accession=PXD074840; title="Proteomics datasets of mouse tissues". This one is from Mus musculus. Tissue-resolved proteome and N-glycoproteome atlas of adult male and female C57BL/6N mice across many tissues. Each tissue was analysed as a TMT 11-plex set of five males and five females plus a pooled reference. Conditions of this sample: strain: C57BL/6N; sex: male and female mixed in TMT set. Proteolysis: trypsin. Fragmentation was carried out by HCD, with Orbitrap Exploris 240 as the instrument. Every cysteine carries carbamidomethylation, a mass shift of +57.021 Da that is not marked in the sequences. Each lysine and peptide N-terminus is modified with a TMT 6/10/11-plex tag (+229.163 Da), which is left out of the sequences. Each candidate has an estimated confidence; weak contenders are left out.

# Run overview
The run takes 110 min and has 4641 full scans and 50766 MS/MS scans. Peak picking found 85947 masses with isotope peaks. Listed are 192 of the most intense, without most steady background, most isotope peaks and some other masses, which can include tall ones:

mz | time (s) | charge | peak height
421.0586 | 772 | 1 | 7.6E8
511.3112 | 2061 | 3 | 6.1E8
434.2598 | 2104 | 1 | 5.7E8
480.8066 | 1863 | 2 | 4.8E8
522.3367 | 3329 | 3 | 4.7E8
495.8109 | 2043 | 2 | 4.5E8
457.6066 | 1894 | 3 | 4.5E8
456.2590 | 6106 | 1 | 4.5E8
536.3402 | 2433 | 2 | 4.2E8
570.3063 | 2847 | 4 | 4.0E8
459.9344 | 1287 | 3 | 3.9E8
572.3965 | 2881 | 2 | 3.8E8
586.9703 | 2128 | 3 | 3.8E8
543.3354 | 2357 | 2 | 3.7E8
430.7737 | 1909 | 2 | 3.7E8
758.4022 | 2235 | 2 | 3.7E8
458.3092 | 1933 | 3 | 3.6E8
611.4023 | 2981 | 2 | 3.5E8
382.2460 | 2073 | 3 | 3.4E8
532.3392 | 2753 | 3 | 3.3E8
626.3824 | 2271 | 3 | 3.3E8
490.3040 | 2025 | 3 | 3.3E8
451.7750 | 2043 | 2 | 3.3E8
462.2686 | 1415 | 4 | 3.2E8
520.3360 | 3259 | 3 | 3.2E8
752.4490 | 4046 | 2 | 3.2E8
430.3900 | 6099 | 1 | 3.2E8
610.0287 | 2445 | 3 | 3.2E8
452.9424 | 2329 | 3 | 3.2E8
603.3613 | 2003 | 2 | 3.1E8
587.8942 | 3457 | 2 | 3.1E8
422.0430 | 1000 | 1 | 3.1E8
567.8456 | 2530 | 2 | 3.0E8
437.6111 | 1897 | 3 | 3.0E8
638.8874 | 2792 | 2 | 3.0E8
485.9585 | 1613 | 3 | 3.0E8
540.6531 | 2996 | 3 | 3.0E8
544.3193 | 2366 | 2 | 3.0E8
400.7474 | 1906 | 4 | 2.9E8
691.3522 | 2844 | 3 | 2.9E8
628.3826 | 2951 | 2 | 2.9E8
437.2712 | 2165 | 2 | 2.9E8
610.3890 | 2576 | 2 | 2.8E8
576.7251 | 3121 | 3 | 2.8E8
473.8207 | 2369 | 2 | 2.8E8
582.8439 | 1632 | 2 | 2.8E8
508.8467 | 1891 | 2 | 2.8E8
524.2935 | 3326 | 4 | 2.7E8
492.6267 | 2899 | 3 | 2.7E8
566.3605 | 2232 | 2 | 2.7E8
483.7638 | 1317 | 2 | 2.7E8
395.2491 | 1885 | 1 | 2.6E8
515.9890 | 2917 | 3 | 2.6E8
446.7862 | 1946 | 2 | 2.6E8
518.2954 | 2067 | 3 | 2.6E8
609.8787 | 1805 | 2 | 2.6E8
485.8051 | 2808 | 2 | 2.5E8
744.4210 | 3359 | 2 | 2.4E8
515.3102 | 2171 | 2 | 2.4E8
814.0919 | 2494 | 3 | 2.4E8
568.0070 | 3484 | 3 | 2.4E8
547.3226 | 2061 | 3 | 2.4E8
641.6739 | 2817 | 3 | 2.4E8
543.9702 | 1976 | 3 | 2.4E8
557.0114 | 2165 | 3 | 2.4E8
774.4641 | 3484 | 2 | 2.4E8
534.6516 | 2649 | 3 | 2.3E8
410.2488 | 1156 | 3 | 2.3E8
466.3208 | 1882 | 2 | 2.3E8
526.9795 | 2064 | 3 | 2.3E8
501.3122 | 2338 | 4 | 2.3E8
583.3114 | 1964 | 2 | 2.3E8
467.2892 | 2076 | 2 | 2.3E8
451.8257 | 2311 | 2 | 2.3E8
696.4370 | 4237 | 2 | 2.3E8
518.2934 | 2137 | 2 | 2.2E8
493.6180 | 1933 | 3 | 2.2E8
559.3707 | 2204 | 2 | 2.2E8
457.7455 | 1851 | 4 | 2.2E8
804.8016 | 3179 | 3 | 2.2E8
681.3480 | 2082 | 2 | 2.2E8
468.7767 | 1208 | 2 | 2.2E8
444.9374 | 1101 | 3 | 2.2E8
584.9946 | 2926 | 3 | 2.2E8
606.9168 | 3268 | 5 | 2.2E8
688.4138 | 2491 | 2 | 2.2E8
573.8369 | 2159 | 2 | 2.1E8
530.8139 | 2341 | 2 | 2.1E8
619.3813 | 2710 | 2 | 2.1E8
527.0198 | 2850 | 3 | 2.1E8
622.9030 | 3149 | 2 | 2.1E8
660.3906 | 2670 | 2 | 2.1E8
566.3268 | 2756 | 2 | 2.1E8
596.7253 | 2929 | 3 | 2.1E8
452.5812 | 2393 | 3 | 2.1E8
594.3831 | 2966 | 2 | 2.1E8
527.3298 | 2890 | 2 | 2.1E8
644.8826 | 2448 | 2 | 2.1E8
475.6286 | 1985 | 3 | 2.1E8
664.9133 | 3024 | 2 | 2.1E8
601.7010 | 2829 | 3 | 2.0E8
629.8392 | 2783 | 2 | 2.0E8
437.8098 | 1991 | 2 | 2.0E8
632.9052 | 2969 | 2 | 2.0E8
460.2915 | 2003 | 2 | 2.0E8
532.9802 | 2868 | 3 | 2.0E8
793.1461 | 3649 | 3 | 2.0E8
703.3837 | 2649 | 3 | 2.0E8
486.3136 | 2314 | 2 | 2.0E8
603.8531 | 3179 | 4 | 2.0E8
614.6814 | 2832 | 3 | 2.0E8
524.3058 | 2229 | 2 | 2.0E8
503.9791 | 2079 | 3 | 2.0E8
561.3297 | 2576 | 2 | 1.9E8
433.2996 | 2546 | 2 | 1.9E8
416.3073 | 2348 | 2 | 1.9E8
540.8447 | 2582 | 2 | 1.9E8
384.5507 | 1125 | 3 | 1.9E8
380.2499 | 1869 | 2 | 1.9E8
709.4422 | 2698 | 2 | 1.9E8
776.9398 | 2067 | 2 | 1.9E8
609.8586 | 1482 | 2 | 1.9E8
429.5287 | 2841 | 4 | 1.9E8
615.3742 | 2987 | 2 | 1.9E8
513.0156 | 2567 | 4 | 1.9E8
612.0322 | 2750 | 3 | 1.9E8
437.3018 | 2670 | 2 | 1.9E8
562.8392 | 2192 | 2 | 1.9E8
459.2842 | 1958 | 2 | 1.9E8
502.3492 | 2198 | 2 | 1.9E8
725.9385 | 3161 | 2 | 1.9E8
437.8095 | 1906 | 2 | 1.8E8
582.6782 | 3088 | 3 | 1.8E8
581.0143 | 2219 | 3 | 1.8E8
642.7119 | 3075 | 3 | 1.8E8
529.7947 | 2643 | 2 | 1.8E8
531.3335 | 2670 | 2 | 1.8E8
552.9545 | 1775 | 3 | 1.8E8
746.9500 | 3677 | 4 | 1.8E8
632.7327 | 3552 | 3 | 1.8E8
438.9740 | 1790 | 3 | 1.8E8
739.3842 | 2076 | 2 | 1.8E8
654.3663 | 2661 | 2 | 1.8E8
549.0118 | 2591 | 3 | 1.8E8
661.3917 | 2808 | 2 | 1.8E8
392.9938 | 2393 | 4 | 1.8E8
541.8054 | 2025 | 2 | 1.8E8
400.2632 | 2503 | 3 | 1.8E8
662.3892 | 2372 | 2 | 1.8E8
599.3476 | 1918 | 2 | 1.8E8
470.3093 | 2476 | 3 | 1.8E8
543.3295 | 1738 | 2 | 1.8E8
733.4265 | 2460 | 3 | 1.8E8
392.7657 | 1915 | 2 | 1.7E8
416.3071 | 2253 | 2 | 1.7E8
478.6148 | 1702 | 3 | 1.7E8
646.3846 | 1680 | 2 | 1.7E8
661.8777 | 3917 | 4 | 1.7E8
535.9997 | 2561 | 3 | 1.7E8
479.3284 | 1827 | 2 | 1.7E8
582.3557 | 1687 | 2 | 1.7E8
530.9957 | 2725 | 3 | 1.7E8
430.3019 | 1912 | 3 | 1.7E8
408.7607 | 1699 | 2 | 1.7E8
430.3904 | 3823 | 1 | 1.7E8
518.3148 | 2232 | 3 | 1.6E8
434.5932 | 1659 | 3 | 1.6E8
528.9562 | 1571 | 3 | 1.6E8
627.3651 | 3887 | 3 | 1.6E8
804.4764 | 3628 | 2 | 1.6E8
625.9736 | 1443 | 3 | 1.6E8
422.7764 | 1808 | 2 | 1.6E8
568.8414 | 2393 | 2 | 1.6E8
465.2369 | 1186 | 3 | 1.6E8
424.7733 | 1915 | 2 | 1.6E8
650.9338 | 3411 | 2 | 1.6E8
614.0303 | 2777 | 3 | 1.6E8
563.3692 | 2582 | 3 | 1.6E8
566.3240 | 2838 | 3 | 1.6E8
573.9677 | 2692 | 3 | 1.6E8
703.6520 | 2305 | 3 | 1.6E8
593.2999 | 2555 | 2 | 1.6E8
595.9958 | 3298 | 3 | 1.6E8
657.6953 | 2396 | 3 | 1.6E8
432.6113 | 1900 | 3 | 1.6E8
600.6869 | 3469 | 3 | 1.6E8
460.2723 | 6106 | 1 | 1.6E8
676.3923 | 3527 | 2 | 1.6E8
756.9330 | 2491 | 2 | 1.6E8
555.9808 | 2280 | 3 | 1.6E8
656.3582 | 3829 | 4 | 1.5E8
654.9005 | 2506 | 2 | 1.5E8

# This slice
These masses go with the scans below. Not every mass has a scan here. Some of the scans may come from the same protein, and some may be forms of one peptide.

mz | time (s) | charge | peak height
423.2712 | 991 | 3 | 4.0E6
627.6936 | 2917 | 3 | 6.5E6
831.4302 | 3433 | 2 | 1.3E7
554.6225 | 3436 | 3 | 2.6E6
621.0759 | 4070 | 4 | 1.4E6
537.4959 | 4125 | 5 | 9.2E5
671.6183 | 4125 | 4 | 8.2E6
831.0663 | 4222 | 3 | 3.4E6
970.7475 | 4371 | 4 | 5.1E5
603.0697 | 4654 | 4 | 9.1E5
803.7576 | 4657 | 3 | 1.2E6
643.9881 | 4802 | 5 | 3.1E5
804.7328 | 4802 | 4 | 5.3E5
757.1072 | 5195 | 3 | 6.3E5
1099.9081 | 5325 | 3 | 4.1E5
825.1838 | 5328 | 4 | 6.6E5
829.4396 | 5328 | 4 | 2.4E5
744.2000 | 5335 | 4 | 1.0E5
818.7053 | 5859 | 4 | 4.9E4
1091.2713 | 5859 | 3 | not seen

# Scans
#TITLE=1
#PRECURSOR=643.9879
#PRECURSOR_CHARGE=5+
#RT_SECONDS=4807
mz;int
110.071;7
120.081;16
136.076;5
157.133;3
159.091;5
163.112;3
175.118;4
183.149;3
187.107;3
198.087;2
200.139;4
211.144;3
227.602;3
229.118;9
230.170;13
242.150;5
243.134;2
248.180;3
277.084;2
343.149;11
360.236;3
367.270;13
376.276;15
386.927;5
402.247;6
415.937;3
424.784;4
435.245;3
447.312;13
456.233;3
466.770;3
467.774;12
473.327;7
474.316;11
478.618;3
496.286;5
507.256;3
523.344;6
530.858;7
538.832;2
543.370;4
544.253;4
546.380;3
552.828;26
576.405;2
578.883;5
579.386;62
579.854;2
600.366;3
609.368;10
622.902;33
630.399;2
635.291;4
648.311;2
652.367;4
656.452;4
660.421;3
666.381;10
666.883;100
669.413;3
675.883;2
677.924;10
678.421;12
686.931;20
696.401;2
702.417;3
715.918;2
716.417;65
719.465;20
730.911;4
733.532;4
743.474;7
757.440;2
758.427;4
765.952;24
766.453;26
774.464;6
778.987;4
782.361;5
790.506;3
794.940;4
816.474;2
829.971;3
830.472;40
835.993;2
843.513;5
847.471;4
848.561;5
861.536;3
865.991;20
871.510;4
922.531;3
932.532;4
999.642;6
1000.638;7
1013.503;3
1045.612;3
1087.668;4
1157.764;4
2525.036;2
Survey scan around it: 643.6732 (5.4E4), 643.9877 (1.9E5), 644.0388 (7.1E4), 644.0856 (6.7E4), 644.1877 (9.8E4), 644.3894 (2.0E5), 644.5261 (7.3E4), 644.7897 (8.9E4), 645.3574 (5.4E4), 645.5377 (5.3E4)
Rank 1: MTKDGLLDVVEALQSPLVDKK
Estimated confidence: 0.99
Source protein: Acyl-coenzyme A thioesterase 2, mitochondrial (Acot2, Q9QYR9)
Marked peaks:
183.149 int PL-CO
211.144 int PL
229.118 int LD
230.170 cleaved tag
242.150 int LQ
367.270 y2++
376.276 y1
424.784 y3++
467.774 b4++
474.316 y4++
496.286 b5++
530.858 y5++
552.828 b6++
579.386 y6++
600.366 b7-H2O++
609.368 b7++
622.902 y7++
666.883 b8++
677.924 y8-H2O++
678.421 y8-NH3++
686.931 y8++
716.417 b9++
733.532 y2
743.474 y9++
757.440 b10-NH3++
765.952 b10++
766.453 b10++ 13C
778.987 y10++
830.472 b11++
843.513 y11++
848.561 y3
865.991 b12++
922.531 b13++
1157.764 y6

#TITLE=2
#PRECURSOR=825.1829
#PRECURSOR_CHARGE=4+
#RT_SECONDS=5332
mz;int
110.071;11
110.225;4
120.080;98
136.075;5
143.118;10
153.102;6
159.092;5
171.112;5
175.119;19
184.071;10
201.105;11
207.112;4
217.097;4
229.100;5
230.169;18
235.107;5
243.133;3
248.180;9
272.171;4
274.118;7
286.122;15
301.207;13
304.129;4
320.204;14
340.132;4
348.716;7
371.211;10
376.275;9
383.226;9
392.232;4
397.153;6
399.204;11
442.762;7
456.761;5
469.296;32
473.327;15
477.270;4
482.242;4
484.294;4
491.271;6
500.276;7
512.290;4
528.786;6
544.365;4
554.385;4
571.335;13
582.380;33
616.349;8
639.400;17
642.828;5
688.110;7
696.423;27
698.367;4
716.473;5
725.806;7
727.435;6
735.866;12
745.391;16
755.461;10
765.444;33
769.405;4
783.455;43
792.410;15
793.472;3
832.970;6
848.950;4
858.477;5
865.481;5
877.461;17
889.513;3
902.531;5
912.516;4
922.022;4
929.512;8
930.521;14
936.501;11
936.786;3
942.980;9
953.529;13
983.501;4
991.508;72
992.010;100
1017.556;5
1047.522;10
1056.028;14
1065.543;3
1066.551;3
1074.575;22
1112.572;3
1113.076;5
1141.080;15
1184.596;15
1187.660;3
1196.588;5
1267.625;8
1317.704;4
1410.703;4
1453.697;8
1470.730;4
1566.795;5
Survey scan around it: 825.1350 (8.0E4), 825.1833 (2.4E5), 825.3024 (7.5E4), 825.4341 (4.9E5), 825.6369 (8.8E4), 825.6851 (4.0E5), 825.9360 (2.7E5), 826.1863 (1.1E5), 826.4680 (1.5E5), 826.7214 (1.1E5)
Rank 1: APALGGSFSGLEPMGLLWAMEPERPLWR
Estimated confidence: 0.99
Source protein: Acyl-coenzyme A thioesterase 2, mitochondrial (Acot2, Q9QYR9)
Marked peaks:
120.080 imm. F
143.118 int LG-CO
159.092 imm. W
171.112 int LG
175.119 y1
201.105 int PM-CO
207.112 int SF-CO
217.097 int SF-H2O
229.100 int PM
230.169 cleaved tag
235.107 int SF
243.133 int LE
286.122 int PMG
301.207 b1
399.204 int PMGL
469.296 b3
477.270 y7++
484.294 int LLWA
512.290 int PMGLL
554.385 a4
571.335 y4
582.380 b4
639.400 b5
642.828 y10++
696.423 b6
698.367 int PMGLLW
727.435 y5
735.866 y11++
755.461 a7
765.444 b7-H2O
783.455 b7
792.410 y12++
848.950 y13++
877.461 y14++
902.531 a8
912.516 b8-H2O
930.521 b8
936.501 y7-NH3
942.980 y15++
953.529 y7
991.508 y16++
992.010 y16++ 13C
1017.556 b9
1047.522 y17-NH3++
1056.028 y17++
1065.543 y8-NH3
1066.551 y8-NH3 13C
1074.575 b10
1112.572 y18++
1113.076 y18++ 13C
1141.080 y19++
1184.596 y20++
1187.660 b11
1196.588 y9-NH3
1267.625 y10-NH3
1453.697 y11-NH3
1470.730 y11
1566.795 y12-NH3

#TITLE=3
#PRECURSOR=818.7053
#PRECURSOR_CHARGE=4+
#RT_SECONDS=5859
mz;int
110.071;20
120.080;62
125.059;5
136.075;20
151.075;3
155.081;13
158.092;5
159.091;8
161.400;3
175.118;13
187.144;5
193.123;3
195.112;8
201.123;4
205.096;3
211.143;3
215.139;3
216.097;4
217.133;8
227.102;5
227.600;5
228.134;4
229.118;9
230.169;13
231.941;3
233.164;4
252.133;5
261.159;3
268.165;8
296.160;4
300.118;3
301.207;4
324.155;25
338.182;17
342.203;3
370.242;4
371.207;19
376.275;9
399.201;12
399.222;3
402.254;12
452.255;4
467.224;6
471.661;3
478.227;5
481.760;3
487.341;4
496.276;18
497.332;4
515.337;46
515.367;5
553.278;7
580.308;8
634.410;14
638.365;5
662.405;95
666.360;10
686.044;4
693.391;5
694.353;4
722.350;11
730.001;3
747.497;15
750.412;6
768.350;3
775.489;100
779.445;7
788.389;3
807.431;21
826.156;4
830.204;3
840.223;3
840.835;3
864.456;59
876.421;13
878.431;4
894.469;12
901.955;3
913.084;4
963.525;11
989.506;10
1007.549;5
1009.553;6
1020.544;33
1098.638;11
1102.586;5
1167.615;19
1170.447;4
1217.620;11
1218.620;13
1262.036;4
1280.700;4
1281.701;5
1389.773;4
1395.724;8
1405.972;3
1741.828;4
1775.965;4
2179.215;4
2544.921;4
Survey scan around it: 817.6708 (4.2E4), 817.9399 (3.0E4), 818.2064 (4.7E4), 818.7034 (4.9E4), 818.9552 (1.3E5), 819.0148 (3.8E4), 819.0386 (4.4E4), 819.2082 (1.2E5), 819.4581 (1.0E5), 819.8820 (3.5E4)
Rank 1: ATLFLPPEPGPFPGIIDLFGVGGGLLEYR
Estimated confidence: 0.99
Source protein: Acyl-coenzyme A thioesterase 2, mitochondrial (Acot2, Q9QYR9) (or a close relative)
Marked peaks:
120.080 imm. F
136.075 imm. Y
155.081 int PG
158.092 y1-NH3
175.118 y1
187.144 int TL-CO
195.112 int PP
201.123 int ID-CO
205.096 int FG
211.143 int LP
215.139 int TL
227.102 int PE
228.134 int GGL
229.118 int ID
230.169 cleaved tag
233.164 int LF-CO
252.133 int PGP
261.159 int LF
268.165 int PGI
301.207 b1
324.155 int PPE
338.182 y2
342.203 int IID
399.201 int PGPF
399.222 int GIID
402.254 b2
467.224 y3
478.227 int PPEPG
487.341 a3
496.276 int PGIID
497.332 b3-H2O
515.337 b3
553.278 int PGPFPG
580.308 y4
634.410 a4
662.405 b4
693.391 y5
747.497 a5
750.412 y6
775.489 b5
807.431 y7
864.456 y8
963.525 y9
1020.544 y10
1098.638 b8
1167.615 y11
1280.700 y12
1281.701 y12 13C
1395.724 y13
1775.965 y17

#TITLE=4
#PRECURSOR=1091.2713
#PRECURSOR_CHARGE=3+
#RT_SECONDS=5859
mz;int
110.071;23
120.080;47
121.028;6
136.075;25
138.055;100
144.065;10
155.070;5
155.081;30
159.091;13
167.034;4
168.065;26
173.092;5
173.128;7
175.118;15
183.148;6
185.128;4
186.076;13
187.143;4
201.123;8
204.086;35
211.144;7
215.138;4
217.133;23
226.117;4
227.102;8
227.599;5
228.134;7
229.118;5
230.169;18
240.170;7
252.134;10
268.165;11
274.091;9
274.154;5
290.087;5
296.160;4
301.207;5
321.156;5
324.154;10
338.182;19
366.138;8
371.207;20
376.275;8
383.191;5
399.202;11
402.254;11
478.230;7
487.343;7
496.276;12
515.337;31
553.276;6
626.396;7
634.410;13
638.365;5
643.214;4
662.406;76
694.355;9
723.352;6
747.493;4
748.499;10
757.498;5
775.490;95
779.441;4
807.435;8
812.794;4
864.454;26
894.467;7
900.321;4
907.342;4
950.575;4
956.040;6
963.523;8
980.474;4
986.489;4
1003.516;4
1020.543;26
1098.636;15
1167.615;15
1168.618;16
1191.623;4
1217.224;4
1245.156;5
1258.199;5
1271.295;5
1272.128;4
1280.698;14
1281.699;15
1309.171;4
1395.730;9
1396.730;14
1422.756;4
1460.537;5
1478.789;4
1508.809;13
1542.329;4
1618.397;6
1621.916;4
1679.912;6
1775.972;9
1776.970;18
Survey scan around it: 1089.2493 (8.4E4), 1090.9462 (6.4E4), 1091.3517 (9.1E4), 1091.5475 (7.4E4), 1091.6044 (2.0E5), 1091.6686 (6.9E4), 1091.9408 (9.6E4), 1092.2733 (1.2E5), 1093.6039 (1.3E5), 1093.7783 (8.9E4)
The same neutral mass as scan 3, at another charge and at about the same time. Shared peaks include that scan's y7, y8, y9, y10, y11, y12, y13 and y17.
Rank 1: ATLFLPPEPGPFPGIIDLFGVGGGLLEYR
Estimated confidence: 0.99
Source protein: Acyl-coenzyme A thioesterase 2, mitochondrial (Acot2, Q9QYR9) (or a close relative)
Marked peaks:
120.080 imm. F
136.075 imm. Y
155.081 int PG
175.118 y1
183.148 int LP-CO
187.143 int TL-CO
201.123 int ID-CO
211.144 int LP
215.138 int TL
227.102 int PE
228.134 int GGL
229.118 int ID
230.169 cleaved tag
252.134 int PGP
268.165 int PGI
301.207 b1
321.156 y2-NH3
324.154 int PPE
338.182 y2
399.202 int PGPF
402.254 b2
478.230 int PPEPG
487.343 a3
496.276 int PGIID
515.337 b3
553.276 int PGPFPG
634.410 a4
662.406 b4
747.493 a5
775.490 b5
807.435 y7
864.454 y8
963.523 y9
1003.516 y10-NH3
1020.543 y10
1098.636 b8
1167.615 y11
1168.618 y11 13C
1191.623 y23-H2O++
1280.698 y12
1281.699 y12 13C
1395.730 y13
1396.730 y13 13C
1508.809 y14
1775.972 y17
1776.970 y17 13C

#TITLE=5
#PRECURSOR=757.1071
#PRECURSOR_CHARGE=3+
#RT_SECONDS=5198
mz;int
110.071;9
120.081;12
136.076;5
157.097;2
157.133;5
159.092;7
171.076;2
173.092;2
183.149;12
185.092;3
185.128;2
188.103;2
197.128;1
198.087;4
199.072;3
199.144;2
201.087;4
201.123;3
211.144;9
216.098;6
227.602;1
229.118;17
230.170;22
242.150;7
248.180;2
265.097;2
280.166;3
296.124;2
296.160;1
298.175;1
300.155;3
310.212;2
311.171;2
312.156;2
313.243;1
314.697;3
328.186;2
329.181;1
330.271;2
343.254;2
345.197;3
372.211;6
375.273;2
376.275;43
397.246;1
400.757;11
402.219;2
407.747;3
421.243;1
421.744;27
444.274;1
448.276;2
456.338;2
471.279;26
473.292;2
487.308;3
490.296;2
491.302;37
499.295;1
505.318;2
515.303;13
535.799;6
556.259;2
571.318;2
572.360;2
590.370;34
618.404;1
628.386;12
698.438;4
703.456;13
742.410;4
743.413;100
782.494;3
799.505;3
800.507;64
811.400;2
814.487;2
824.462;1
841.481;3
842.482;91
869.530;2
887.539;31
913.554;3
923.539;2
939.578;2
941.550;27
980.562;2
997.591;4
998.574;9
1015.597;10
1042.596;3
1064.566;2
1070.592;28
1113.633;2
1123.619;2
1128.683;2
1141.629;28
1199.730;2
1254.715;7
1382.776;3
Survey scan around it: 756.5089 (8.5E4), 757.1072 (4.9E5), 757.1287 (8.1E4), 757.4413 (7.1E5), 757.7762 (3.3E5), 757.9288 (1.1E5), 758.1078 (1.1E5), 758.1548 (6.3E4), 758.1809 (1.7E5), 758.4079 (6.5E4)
Rank 1: DGLLDVVEALQSPLVDK
Estimated confidence: 0.99
Source protein: Acyl-coenzyme A thioesterase 2, mitochondrial (Acot2, Q9QYR9)
Marked peaks:
157.097 int SP-CO
157.133 int AL-CO
173.092 int EA-CO
183.149 int PL-CO
185.092 int SP
185.128 int AL
188.103 int QS-CO
198.087 int QS-H2O
199.144 int VV
201.087 int EA
201.123 int LD-CO
211.144 int PL
216.098 int QS
229.118 int LD
230.170 cleaved tag
242.150 int LQ
280.166 int SPL-H2O
298.175 int SPL
300.155 int VEA
310.212 int PLV
311.171 int LQS-H2O
328.186 int LDV
329.181 int LQS
345.197 b1
376.275 y1
397.246 int SPLV
400.757 y5++
402.219 b2
444.274 y6++
473.292 y2-H2O
487.308 a3
491.302 y2
499.295 y7-H2O++
515.303 b3
572.360 y3-H2O
590.370 y3
628.386 b4
703.456 y4
743.413 b5
782.494 y5-H2O
800.507 y5
814.487 a6
842.482 b6
869.530 y6-H2O
887.539 y6
913.554 a7
923.539 b7-H2O
941.550 b7
997.591 y7-H2O
998.574 y7-NH3
1015.597 y7
1042.596 a8
1070.592 b8
1113.633 a9
1123.619 b9-H2O
1128.683 y8
1141.629 b9
1199.730 y9
1254.715 b10
1382.776 b11

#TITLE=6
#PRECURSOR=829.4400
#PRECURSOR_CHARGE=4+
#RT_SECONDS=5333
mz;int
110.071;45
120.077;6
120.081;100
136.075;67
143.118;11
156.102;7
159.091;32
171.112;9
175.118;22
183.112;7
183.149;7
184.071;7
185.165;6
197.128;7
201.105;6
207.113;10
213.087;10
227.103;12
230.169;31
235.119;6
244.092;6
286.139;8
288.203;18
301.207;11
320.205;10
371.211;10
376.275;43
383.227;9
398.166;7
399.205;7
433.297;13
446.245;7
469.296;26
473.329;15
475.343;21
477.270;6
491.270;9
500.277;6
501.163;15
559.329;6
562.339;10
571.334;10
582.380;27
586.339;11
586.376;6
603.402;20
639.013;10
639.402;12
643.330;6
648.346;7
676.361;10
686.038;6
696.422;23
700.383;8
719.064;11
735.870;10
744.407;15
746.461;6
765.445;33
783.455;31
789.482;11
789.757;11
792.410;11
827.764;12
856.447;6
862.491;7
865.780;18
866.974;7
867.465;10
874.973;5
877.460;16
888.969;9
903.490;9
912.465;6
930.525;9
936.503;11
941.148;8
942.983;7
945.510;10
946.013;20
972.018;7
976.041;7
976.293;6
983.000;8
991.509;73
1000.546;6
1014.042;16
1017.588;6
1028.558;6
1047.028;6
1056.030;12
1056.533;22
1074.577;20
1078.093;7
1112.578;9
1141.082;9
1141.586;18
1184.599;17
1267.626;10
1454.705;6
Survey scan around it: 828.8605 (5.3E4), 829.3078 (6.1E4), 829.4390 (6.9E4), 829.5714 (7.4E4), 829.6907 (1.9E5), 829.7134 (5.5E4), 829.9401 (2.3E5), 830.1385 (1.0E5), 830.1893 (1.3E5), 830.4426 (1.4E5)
Rank 1: APALGGSFSGLEPM[Oxidation]GLLWAMEPERPLWR via the M+1 peak
Estimated confidence: 0.80
Not ruled out: APALGGSFSGLEP[Oxidation]MGLLWAMEPERPLWR via the M+1 peak (confidence 0.10)
Source protein: Acyl-coenzyme A thioesterase 2, mitochondrial (Acot2, Q9QYR9)
Marked peaks (best match):
120.081 imm. F
159.091 imm. W
175.118 y1
230.169 cleaved tag
301.207 b1
469.296 b3
477.270 y7++
571.334 y4
582.380 b4
639.402 b5
696.422 b6
735.870 y11++
765.445 b7-H2O
783.455 b7
792.410 y12++
877.460 y14++
930.525 b8
936.503 y7-NH3
1074.577 b10
1267.626 y10-NH3

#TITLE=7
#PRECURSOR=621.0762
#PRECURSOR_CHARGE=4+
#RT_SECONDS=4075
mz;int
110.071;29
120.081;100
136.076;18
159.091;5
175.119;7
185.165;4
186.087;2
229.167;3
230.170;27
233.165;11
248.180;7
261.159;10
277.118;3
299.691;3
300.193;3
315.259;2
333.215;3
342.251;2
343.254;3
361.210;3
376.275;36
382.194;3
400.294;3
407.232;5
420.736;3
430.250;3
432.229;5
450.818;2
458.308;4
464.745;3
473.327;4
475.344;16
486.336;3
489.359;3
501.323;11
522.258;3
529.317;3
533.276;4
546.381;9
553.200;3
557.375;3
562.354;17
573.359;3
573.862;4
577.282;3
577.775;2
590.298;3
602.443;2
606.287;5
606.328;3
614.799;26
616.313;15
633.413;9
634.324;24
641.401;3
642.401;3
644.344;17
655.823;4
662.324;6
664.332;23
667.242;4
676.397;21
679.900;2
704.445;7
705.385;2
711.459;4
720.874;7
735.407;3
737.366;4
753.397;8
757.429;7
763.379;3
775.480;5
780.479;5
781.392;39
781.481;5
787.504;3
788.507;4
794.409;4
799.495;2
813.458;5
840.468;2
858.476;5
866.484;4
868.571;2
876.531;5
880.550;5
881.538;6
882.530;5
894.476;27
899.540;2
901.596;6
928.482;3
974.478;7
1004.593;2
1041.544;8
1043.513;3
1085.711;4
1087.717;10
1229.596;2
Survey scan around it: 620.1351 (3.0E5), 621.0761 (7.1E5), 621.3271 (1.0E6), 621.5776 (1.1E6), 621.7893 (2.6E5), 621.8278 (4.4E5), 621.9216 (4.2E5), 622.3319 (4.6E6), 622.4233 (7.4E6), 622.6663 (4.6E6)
Rank 1: SDTTFLFLVGQDDHNWK
Estimated confidence: 0.99
Source protein: Acyl-coenzyme A thioesterase 2, mitochondrial (Acot2, Q9QYR9) (or a close relative)
Marked peaks:
110.071 imm. H
120.081 imm. F
159.091 imm. W
186.087 int GQ
230.170 cleaved tag
233.165 int FL-CO
261.159 int FL
376.275 y1
407.232 y4++
432.229 b2
464.745 y5++
522.258 y6++
533.276 b3
562.354 y2
577.282 y7-H2O++
577.775 y7-NH3++
606.287 y8-NH3++
606.328 a4
614.799 y8++
616.313 b4-H2O
634.324 b4
655.823 y9-NH3++
664.332 y9++
676.397 y3
720.874 y10++
753.397 a5
763.379 b5-H2O
781.392 b5
794.409 y11++
813.458 y4
866.484 a6
894.476 b6
928.482 y5
1041.544 b7
1043.513 y6

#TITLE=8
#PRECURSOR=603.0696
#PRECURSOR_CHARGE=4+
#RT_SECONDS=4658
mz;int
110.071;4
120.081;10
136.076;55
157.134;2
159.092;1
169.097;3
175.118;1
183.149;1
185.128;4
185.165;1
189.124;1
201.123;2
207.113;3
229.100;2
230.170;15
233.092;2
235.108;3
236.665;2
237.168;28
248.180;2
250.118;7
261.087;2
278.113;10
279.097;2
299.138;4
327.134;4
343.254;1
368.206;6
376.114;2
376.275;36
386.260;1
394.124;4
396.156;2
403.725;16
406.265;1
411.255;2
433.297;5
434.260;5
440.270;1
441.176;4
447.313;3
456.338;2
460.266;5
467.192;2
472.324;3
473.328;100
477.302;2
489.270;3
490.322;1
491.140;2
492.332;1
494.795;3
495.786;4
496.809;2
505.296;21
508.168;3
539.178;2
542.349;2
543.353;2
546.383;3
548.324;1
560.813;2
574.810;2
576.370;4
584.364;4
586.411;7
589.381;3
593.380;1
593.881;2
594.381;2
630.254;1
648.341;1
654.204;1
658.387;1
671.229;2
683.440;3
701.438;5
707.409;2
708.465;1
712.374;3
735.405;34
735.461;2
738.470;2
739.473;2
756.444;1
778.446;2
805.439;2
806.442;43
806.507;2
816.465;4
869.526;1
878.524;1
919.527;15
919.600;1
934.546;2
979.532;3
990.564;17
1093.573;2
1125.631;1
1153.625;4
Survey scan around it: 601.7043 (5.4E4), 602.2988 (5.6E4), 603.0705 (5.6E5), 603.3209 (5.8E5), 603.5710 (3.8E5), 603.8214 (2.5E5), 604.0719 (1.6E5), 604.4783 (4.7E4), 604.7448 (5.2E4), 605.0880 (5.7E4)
Rank 1: GFAVMALAYYNYDDLPK
Estimated confidence: 0.99
Source protein: Acyl-coenzyme A thioesterase 2, mitochondrial (Acot2, Q9QYR9) (or a close relative)
Marked peaks:
120.081 imm. F
136.076 imm. Y
157.134 int AL-CO
185.128 int AL
207.113 int AY-CO
230.170 cleaved tag
235.108 int AY
237.168 y2++
250.118 int YN-CO
278.113 int YN
279.097 int YD
299.138 int YY-CO
327.134 int YY
376.275 y1
394.124 int YDD
406.265 a2
434.260 b2
441.176 int YYN
473.328 y2
477.302 a3
505.296 b3
508.168 int NYDD
586.411 y3
701.438 y4
707.409 a5
735.405 b5
778.446 a6
806.442 b6
816.465 y5
919.527 b7
979.532 y6
990.564 b8
1093.573 y7
1125.631 a9
1153.625 b9

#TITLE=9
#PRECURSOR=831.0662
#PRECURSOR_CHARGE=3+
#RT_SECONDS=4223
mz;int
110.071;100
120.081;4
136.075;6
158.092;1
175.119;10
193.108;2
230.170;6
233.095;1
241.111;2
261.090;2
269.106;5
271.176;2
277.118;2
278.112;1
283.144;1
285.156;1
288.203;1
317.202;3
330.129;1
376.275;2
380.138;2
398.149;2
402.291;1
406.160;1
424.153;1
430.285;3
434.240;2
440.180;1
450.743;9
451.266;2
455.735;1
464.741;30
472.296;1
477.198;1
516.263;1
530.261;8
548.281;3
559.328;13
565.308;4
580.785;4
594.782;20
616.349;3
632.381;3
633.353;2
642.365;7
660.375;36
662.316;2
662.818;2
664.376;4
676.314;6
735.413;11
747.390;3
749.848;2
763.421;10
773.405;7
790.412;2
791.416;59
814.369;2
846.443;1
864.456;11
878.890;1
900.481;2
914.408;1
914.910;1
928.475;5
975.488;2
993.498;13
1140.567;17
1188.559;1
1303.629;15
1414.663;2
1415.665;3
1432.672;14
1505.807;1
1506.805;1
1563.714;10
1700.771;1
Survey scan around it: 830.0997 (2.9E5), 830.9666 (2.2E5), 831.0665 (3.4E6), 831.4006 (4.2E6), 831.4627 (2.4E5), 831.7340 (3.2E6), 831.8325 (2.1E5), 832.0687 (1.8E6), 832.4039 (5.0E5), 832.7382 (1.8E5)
Rank 1: SIETMHMEYFEEAVNYLR
Estimated confidence: 0.99
Source protein: Acyl-coenzyme A thioesterase 2, mitochondrial (Acot2, Q9QYR9)
Marked peaks:
110.071 imm. H
120.081 imm. F
136.075 imm. Y
158.092 y1-NH3
175.119 y1
230.170 cleaved tag
233.095 int TM
241.111 int MH-CO
261.090 int ME
269.106 int MH
271.176 y2-NH3
277.118 int FE
278.112 int NY
285.156 int AVN
288.203 y2
317.202 b1
330.129 int EEA
380.138 int HME-H2O
398.149 int HME
402.291 a2
406.160 int FEE
424.153 int MEY
430.285 b2
434.240 y3-NH3
440.180 int EYF
451.266 y3
455.735 b6-H2O++
464.741 b6++
477.198 int FEEA
530.261 b7++
548.281 y4-NH3
559.328 b3
565.308 y4
594.782 b8++
632.381 a4
642.365 b4-H2O
660.375 b4
664.376 y5
676.314 b9++
735.413 y6
749.848 b10++
763.421 a5
773.405 b5-H2O
791.416 b5
814.369 b11++
846.443 y7-H2O
864.456 y7
878.890 b12++
900.481 a6
914.408 b13++
914.910 b13++ 13C
928.475 b6
975.488 y8-H2O
993.498 y8
1140.567 y9
1188.559 b8
1303.629 y10
1414.663 y11-H2O
1415.665 y11-H2O 13C
1432.672 y11
1563.714 y12
1700.771 y13

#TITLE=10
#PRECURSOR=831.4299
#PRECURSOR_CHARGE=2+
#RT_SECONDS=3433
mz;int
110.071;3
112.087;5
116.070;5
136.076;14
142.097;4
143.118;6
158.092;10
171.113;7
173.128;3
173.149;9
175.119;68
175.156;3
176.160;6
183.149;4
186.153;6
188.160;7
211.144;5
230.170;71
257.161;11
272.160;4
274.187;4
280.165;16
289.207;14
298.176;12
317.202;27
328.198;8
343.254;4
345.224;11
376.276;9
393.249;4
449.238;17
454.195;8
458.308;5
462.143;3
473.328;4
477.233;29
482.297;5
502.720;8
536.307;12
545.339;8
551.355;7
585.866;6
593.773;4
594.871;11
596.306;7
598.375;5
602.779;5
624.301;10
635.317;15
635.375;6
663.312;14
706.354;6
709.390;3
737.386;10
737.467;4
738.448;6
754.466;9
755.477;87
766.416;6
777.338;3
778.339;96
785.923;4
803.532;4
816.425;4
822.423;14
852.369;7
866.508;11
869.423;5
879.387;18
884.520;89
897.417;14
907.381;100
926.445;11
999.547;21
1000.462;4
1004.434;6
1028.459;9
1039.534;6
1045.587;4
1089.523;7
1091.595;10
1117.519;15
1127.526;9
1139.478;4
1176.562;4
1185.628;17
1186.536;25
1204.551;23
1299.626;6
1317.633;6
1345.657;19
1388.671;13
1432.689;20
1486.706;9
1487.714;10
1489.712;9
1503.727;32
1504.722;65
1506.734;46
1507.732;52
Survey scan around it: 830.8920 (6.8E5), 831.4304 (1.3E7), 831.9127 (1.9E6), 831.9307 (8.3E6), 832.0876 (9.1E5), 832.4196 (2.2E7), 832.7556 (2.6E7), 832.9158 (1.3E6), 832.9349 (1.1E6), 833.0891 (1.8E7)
Rank 1: SCWDEPLSIAVR
Estimated confidence: 0.99
Source protein: Acyl-coenzyme A thioesterase 2, mitochondrial (Acot2, Q9QYR9) (or a close relative)
Marked peaks:
112.087 imm. R-NH3
143.118 int AV-CO
158.092 y1-NH3
171.113 int AV
175.119 y1
183.149 int PL-CO
211.144 int PL
230.170 cleaved tag
257.161 y2-NH3
272.160 int SIA
274.187 y2
280.165 int PLS-H2O
289.207 a1
298.176 int PLS
317.202 b1
328.198 y3-NH3
345.224 y3
449.238 a2
458.308 y4
462.143 int CWD
477.233 b2
482.297 int PLSIA
545.339 y5
635.317 a3
663.312 b3
737.467 y7-H2O
738.448 y7-NH3
755.477 y7
778.339 b4
822.423 precursor-H2O++
866.508 y8-H2O
879.387 a5
884.520 y8
907.381 b5
999.547 y9
1004.434 b6
1089.523 a7
1117.519 b7
1176.562 a8
1185.628 y10
1186.536 b8-H2O
1204.551 b8
1299.626 b9-H2O
1317.633 b9
1345.657 y11
1388.671 b10
Likely interfering peptide: IPSAVGYQPTLATDMGTMQER (3+, m/z 832.42): b4 598.375, b6 754.466, y7 852.369, b8 1045.587, y10 1139.478

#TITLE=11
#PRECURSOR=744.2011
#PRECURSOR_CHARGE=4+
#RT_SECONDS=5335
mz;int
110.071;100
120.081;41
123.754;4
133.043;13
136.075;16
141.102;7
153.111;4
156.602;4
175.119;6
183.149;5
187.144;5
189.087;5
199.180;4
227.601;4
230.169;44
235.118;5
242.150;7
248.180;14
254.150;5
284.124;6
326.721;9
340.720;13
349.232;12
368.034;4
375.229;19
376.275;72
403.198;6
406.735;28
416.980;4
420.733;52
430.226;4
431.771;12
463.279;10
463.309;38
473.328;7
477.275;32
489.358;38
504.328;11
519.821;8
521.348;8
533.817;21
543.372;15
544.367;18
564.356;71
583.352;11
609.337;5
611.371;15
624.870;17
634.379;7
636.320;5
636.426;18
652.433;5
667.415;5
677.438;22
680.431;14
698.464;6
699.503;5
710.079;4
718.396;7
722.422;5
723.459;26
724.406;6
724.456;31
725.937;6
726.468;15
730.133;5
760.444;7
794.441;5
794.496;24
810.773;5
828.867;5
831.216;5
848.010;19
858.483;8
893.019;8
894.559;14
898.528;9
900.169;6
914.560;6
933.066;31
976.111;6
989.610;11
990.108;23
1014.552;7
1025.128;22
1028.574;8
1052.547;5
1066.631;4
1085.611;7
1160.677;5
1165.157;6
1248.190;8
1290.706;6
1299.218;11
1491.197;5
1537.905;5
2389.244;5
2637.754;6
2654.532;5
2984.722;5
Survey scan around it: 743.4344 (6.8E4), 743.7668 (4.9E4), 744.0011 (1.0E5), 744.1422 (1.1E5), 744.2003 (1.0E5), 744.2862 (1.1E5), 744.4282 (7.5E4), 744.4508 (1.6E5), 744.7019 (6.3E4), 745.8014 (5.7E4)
Rank 1: GPGIGLLGISKGGELGLAMASFLK
Estimated confidence: 0.99
Source protein: Acyl-coenzyme A thioesterase 2, mitochondrial (Acot2, Q9QYR9) (or a close relative)
Marked peaks:
120.081 imm. F
230.169 cleaved tag
242.150 int GLA
376.275 y1
489.358 y2
611.371 b5
636.426 y3
723.459 y4
724.406 y12-H2O++
724.456 b6
726.468 b11++
794.496 y5
848.010 b14++
894.559 b8
933.066 b16++
989.610 b17++
990.108 b17++ 13C
1025.128 b18++
1160.677 b21-H2O++

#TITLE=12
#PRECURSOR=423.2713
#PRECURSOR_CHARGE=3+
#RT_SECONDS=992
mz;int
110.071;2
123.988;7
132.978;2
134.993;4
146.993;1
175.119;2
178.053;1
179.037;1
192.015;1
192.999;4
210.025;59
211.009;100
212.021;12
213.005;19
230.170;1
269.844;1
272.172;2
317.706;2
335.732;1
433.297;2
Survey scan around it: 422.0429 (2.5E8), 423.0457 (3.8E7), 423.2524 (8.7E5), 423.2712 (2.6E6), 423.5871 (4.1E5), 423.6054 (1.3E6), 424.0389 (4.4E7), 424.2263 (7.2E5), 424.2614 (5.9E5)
Rank 1: RLQAHGK
Estimated confidence: 0.60
Not ruled out: other (confidence 0.40)
Source protein: Acyl-coenzyme A thioesterase 2, mitochondrial (Acot2, Q9QYR9) (or a close relative), if the peptide is right
Marked peaks:
110.071 imm. H
230.170 cleaved tag
433.297 y2

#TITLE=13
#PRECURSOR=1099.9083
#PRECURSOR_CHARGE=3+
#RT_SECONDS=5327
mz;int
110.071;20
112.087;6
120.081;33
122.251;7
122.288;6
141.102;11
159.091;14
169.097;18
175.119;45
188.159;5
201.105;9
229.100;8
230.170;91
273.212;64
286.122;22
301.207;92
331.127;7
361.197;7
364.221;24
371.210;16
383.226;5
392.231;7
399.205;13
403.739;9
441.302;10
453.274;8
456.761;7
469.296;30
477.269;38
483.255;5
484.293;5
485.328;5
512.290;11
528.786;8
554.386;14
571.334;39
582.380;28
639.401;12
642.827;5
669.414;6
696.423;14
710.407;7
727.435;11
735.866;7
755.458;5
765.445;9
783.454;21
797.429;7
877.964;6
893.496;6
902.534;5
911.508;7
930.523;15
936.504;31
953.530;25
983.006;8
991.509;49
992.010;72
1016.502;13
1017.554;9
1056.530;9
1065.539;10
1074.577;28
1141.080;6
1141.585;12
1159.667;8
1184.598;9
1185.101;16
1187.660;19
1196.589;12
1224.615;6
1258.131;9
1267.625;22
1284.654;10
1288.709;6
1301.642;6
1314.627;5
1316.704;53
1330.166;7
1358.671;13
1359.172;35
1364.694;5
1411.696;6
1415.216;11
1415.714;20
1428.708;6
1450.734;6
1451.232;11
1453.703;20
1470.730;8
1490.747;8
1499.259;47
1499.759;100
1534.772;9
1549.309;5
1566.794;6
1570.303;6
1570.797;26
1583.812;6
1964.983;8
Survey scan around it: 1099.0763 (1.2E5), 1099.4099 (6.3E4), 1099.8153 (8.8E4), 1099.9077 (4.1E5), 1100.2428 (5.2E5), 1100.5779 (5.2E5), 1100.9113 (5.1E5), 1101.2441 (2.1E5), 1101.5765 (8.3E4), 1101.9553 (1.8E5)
The same neutral mass as scan 2, in a different charge state and at about the same time. Recurring here: that scan's y7, y7++, y10++, y11, y11++, y16++, y19++ and y20++.
Rank 1: APALGGSFSGLEPMGLLWAMEPERPLWR
Estimated confidence: 0.99
Source protein: Acyl-coenzyme A thioesterase 2, mitochondrial (Acot2, Q9QYR9)
Marked peaks:
112.087 imm. R-NH3
120.081 imm. F
141.102 int PA-CO
159.091 imm. W
169.097 int PA
175.119 y1
201.105 int PM-CO
229.100 int PM
230.170 cleaved tag
273.212 a1
286.122 int PMG
301.207 b1
361.197 y2
364.221 y5++
371.210 int LWA
399.205 int PMGL
441.302 a3
469.296 b3
477.269 y7++
483.255 int PALGGS
484.293 int LLWA
512.290 int PMGLL
554.386 a4
571.334 y4
582.380 b4
639.401 b5
642.827 y10++
696.423 b6
710.407 y5-NH3
727.435 y5
735.866 y11++
755.458 a7
765.445 b7-H2O
783.454 b7
902.534 a8
930.523 b8
936.504 y7-NH3
953.530 y7
991.509 y16++
992.010 y16++ 13C
1017.554 b9
1065.539 y8-NH3
1074.577 b10
1141.080 y19++
1141.585 y19++ 13C
1159.667 a11
1184.598 y20++
1185.101 y20++ 13C
1187.660 b11
1196.589 y9-NH3
1258.131 y21++
1267.625 y10-NH3
1284.654 y10
1288.709 a12
1301.642 y22++
1316.704 b12
1330.166 y23++
1358.671 y24++
1359.172 y24++ 13C
1415.216 y25++
1415.714 y25++ 13C
1450.734 y26++
1451.232 y26++ 13C
1453.703 y11-NH3
1470.730 y11
1490.747 y27-NH3++
1499.259 y27++
1499.759 y27++ 13C
1566.794 y12-NH3
1583.812 y12
1964.983 y16-NH3

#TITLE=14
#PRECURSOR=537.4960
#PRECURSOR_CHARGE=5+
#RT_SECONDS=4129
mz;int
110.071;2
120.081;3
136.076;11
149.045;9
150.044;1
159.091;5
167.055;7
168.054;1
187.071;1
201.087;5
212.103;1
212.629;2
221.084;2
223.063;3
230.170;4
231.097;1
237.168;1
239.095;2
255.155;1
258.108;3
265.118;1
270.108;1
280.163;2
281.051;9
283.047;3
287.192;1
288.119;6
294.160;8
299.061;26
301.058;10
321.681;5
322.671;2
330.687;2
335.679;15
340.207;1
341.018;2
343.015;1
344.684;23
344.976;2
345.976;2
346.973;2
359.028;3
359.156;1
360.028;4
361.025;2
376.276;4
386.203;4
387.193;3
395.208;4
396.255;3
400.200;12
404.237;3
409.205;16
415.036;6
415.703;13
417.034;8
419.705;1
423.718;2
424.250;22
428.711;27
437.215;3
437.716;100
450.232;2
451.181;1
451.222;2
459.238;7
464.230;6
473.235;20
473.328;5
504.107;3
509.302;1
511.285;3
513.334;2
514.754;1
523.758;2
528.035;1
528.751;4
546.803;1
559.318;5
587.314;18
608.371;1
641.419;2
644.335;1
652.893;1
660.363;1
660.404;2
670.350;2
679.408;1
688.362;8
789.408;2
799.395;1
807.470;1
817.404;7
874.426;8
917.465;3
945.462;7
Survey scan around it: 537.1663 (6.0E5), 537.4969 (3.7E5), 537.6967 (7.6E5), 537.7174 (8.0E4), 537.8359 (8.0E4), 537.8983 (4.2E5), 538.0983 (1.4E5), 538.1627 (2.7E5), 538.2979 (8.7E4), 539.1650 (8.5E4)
Rank 1: AHAVAQVDAWQQLQTFFHK
Estimated confidence: 0.90
Source protein: Acyl-coenzyme A thioesterase 2, mitochondrial (Acot2, Q9QYR9)
Marked peaks:
110.071 imm. H
120.081 imm. F
159.091 imm. W
230.170 cleaved tag
255.155 b3++
340.207 b5++
376.276 y1
404.237 b6++
509.302 b3
511.285 b8++
513.334 y2
546.803 b9++
608.371 b4
660.404 y3
679.408 b5
807.470 b6

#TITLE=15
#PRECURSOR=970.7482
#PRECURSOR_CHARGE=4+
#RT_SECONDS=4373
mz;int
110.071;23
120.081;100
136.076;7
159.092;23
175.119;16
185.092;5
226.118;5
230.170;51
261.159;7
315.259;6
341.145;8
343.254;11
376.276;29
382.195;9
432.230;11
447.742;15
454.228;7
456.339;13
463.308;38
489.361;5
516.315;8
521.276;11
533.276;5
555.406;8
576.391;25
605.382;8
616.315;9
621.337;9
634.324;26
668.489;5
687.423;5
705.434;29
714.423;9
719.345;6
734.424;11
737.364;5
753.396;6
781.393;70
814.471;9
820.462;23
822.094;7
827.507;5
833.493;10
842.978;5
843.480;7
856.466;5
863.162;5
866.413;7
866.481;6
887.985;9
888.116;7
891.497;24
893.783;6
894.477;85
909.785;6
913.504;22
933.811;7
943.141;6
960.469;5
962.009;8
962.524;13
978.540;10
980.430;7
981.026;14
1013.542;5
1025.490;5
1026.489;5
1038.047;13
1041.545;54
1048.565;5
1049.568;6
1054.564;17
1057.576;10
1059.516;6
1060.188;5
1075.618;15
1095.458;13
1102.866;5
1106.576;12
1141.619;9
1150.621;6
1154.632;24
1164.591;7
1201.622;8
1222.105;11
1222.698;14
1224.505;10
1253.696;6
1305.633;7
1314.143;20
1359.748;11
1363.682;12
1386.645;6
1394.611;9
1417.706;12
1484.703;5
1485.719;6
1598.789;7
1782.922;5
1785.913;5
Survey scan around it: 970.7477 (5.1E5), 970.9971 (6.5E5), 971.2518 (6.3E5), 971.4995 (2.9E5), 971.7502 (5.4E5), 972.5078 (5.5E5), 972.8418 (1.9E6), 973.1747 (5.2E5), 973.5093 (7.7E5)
Relative to scan 7, the neutral mass is about 1398.69 Da heavier. Recurring here: scan 7's b2, b3, b4, b5, b6, b7 and y1. Shifted by that mass, divided by the ion's charge: that scan's y4++ to 1106.576 (y14++ here), y8++ to 1314.143 (y18++ here), y9++ to 1363.682 (y19++ here).
Rank 1: SDTTFLFLVGQDDHNWKSEFYADEISK
Estimated confidence: 0.99
Source protein: Acyl-coenzyme A thioesterase 2, mitochondrial (Acot2, Q9QYR9) (or a close relative)
Marked peaks:
110.071 imm. H
120.081 imm. F
136.076 imm. Y
159.092 imm. W
230.170 cleaved tag
261.159 int FL
376.276 y1
432.230 b2
463.308 y2
533.276 b3
576.391 y3
616.315 b4-H2O
634.324 b4
687.423 y4-H2O
705.434 y4
753.396 a5
781.393 b5
820.462 y5
866.481 a6
887.985 y11++
891.497 y6
893.783 b19+++
894.477 b6
960.469 b15++
981.026 y12++
1038.047 y13++
1041.545 b7
1054.564 y7
1106.576 y14++
1154.632 b8
1201.622 y8
1253.696 b9
1305.633 y18-NH3++
1314.143 y18++
1363.682 y19++
1417.706 y10
Likely interfering peptide: IIVIMDSYGSDLVER (2+, m/z 970.03): y1 175.119, b2 456.339, y4 516.315, b3 555.406, b4 668.489, y9 1025.490

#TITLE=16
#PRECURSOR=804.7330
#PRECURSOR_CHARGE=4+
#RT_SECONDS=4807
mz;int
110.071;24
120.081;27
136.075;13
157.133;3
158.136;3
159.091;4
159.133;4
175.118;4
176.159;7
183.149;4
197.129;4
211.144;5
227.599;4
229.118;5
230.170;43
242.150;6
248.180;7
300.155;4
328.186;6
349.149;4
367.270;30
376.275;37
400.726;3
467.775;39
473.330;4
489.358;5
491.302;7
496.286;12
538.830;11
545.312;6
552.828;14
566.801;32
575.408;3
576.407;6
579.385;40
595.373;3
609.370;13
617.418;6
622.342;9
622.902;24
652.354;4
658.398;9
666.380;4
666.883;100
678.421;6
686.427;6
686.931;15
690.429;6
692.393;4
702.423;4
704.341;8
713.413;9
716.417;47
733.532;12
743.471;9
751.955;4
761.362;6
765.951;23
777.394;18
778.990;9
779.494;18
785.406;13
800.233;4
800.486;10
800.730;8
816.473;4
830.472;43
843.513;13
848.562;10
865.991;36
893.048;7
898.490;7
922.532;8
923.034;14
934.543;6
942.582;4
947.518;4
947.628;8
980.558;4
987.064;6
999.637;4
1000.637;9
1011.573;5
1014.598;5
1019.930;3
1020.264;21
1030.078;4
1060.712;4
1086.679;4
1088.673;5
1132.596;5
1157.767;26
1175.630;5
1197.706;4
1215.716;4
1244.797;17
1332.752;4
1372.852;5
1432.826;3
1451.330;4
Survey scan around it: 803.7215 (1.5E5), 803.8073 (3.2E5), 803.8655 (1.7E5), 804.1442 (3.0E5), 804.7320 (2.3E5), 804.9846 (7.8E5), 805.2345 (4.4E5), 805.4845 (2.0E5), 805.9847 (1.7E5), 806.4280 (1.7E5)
Same neutral mass as scan 1, at another charge and at about the same time. The peaks in common include scan 1's y3, y6, y6++, y7++, y8++, y9++, y10++ and y11++.
Rank 1: MTKDGLLDVVEALQSPLVDKK
Estimated confidence: 0.99
Source protein: Acyl-coenzyme A thioesterase 2, mitochondrial (Acot2, Q9QYR9)
Marked peaks:
183.149 int PL-CO
211.144 int PL
229.118 int LD
230.170 cleaved tag
242.150 int LQ
300.155 int VEA
328.186 int LDV
367.270 y2++
376.275 y1
467.775 b4++
496.286 b5++
552.828 b6++
579.385 y6++
609.370 b7++
622.902 y7++
666.883 b8++
678.421 y8-NH3++
686.931 y8++
716.417 b9++
733.532 y2
743.471 y9++
765.951 b10++
778.990 y10++
779.494 y10++ 13C
800.233 precursor-H2O++++
800.486 precursor-H2O++++ 13C
800.730 precursor-H2O++++ 13C2
830.472 b11++
843.513 y11++
848.562 y3
865.991 b12++
893.048 y12++
922.532 b13++
923.034 b13++ 13C
934.543 b4
942.582 y13++
947.628 y4
1030.078 b15++
1060.712 y5
1157.767 y6
1244.797 y7
1332.752 b8
1372.852 y8

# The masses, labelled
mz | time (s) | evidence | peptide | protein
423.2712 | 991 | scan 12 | RLQAHGK (uncertain) | Acot2 (or a close relative), if the peptide is right
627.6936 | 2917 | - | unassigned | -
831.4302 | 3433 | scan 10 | SCWDEPLSIAVR | Acot2 (or a close relative)
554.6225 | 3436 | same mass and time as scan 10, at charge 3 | SCWDEPLSIAVR | Acot2 (or a close relative)
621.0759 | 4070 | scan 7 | SDTTFLFLVGQDDHNWK | Acot2 (or a close relative)
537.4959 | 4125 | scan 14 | AHAVAQVDAWQQLQTFFHK | Acot2
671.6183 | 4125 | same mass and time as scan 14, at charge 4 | AHAVAQVDAWQQLQTFFHK | Acot2
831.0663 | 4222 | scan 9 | SIETMHMEYFEEAVNYLR | Acot2
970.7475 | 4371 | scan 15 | SDTTFLFLVGQDDHNWKSEFYADEISK | Acot2 (or a close relative)
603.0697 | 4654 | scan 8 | GFAVMALAYYNYDDLPK | Acot2 (or a close relative)
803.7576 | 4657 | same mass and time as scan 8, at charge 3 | GFAVMALAYYNYDDLPK | Acot2 (or a close relative)
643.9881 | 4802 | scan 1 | MTKDGLLDVVEALQSPLVDKK | Acot2
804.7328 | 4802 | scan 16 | MTKDGLLDVVEALQSPLVDKK | Acot2
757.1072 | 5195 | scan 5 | DGLLDVVEALQSPLVDK | Acot2
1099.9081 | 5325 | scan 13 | APALGGSFSGLEPMGLLWAMEPERPLWR | Acot2
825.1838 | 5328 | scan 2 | APALGGSFSGLEPMGLLWAMEPERPLWR | Acot2
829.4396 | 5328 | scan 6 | APALGGSFSGLEPM[Oxidation]GLLWAMEPERPLWR via the M+1 peak (site uncertain) | Acot2
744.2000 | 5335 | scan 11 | GPGIGLLGISKGGELGLAMASFLK | Acot2 (or a close relative)
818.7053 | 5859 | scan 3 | ATLFLPPEPGPFPGIIDLFGVGGGLLEYR | Acot2 (or a close relative)
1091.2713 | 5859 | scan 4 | ATLFLPPEPGPFPGIIDLFGVGGGLLEYR | Acot2 (or a close relative)

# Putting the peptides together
- Scans 1, 2, 3, 4, 5, 6, 7, 8, 9, 10, 11, 13, 14, 15 and 16: 11 peptides of Acyl-coenzyme A thioesterase 2, mitochondrial (Acot2, Q9QYR9). These scans cover residues 54-65, 106-133, 187-215, 223-257, 264-287, 325-345, 353-379 and 429-447 of its 453 residues. 6 of the peptides could also come from a close relative. Scan 12 may belong here too.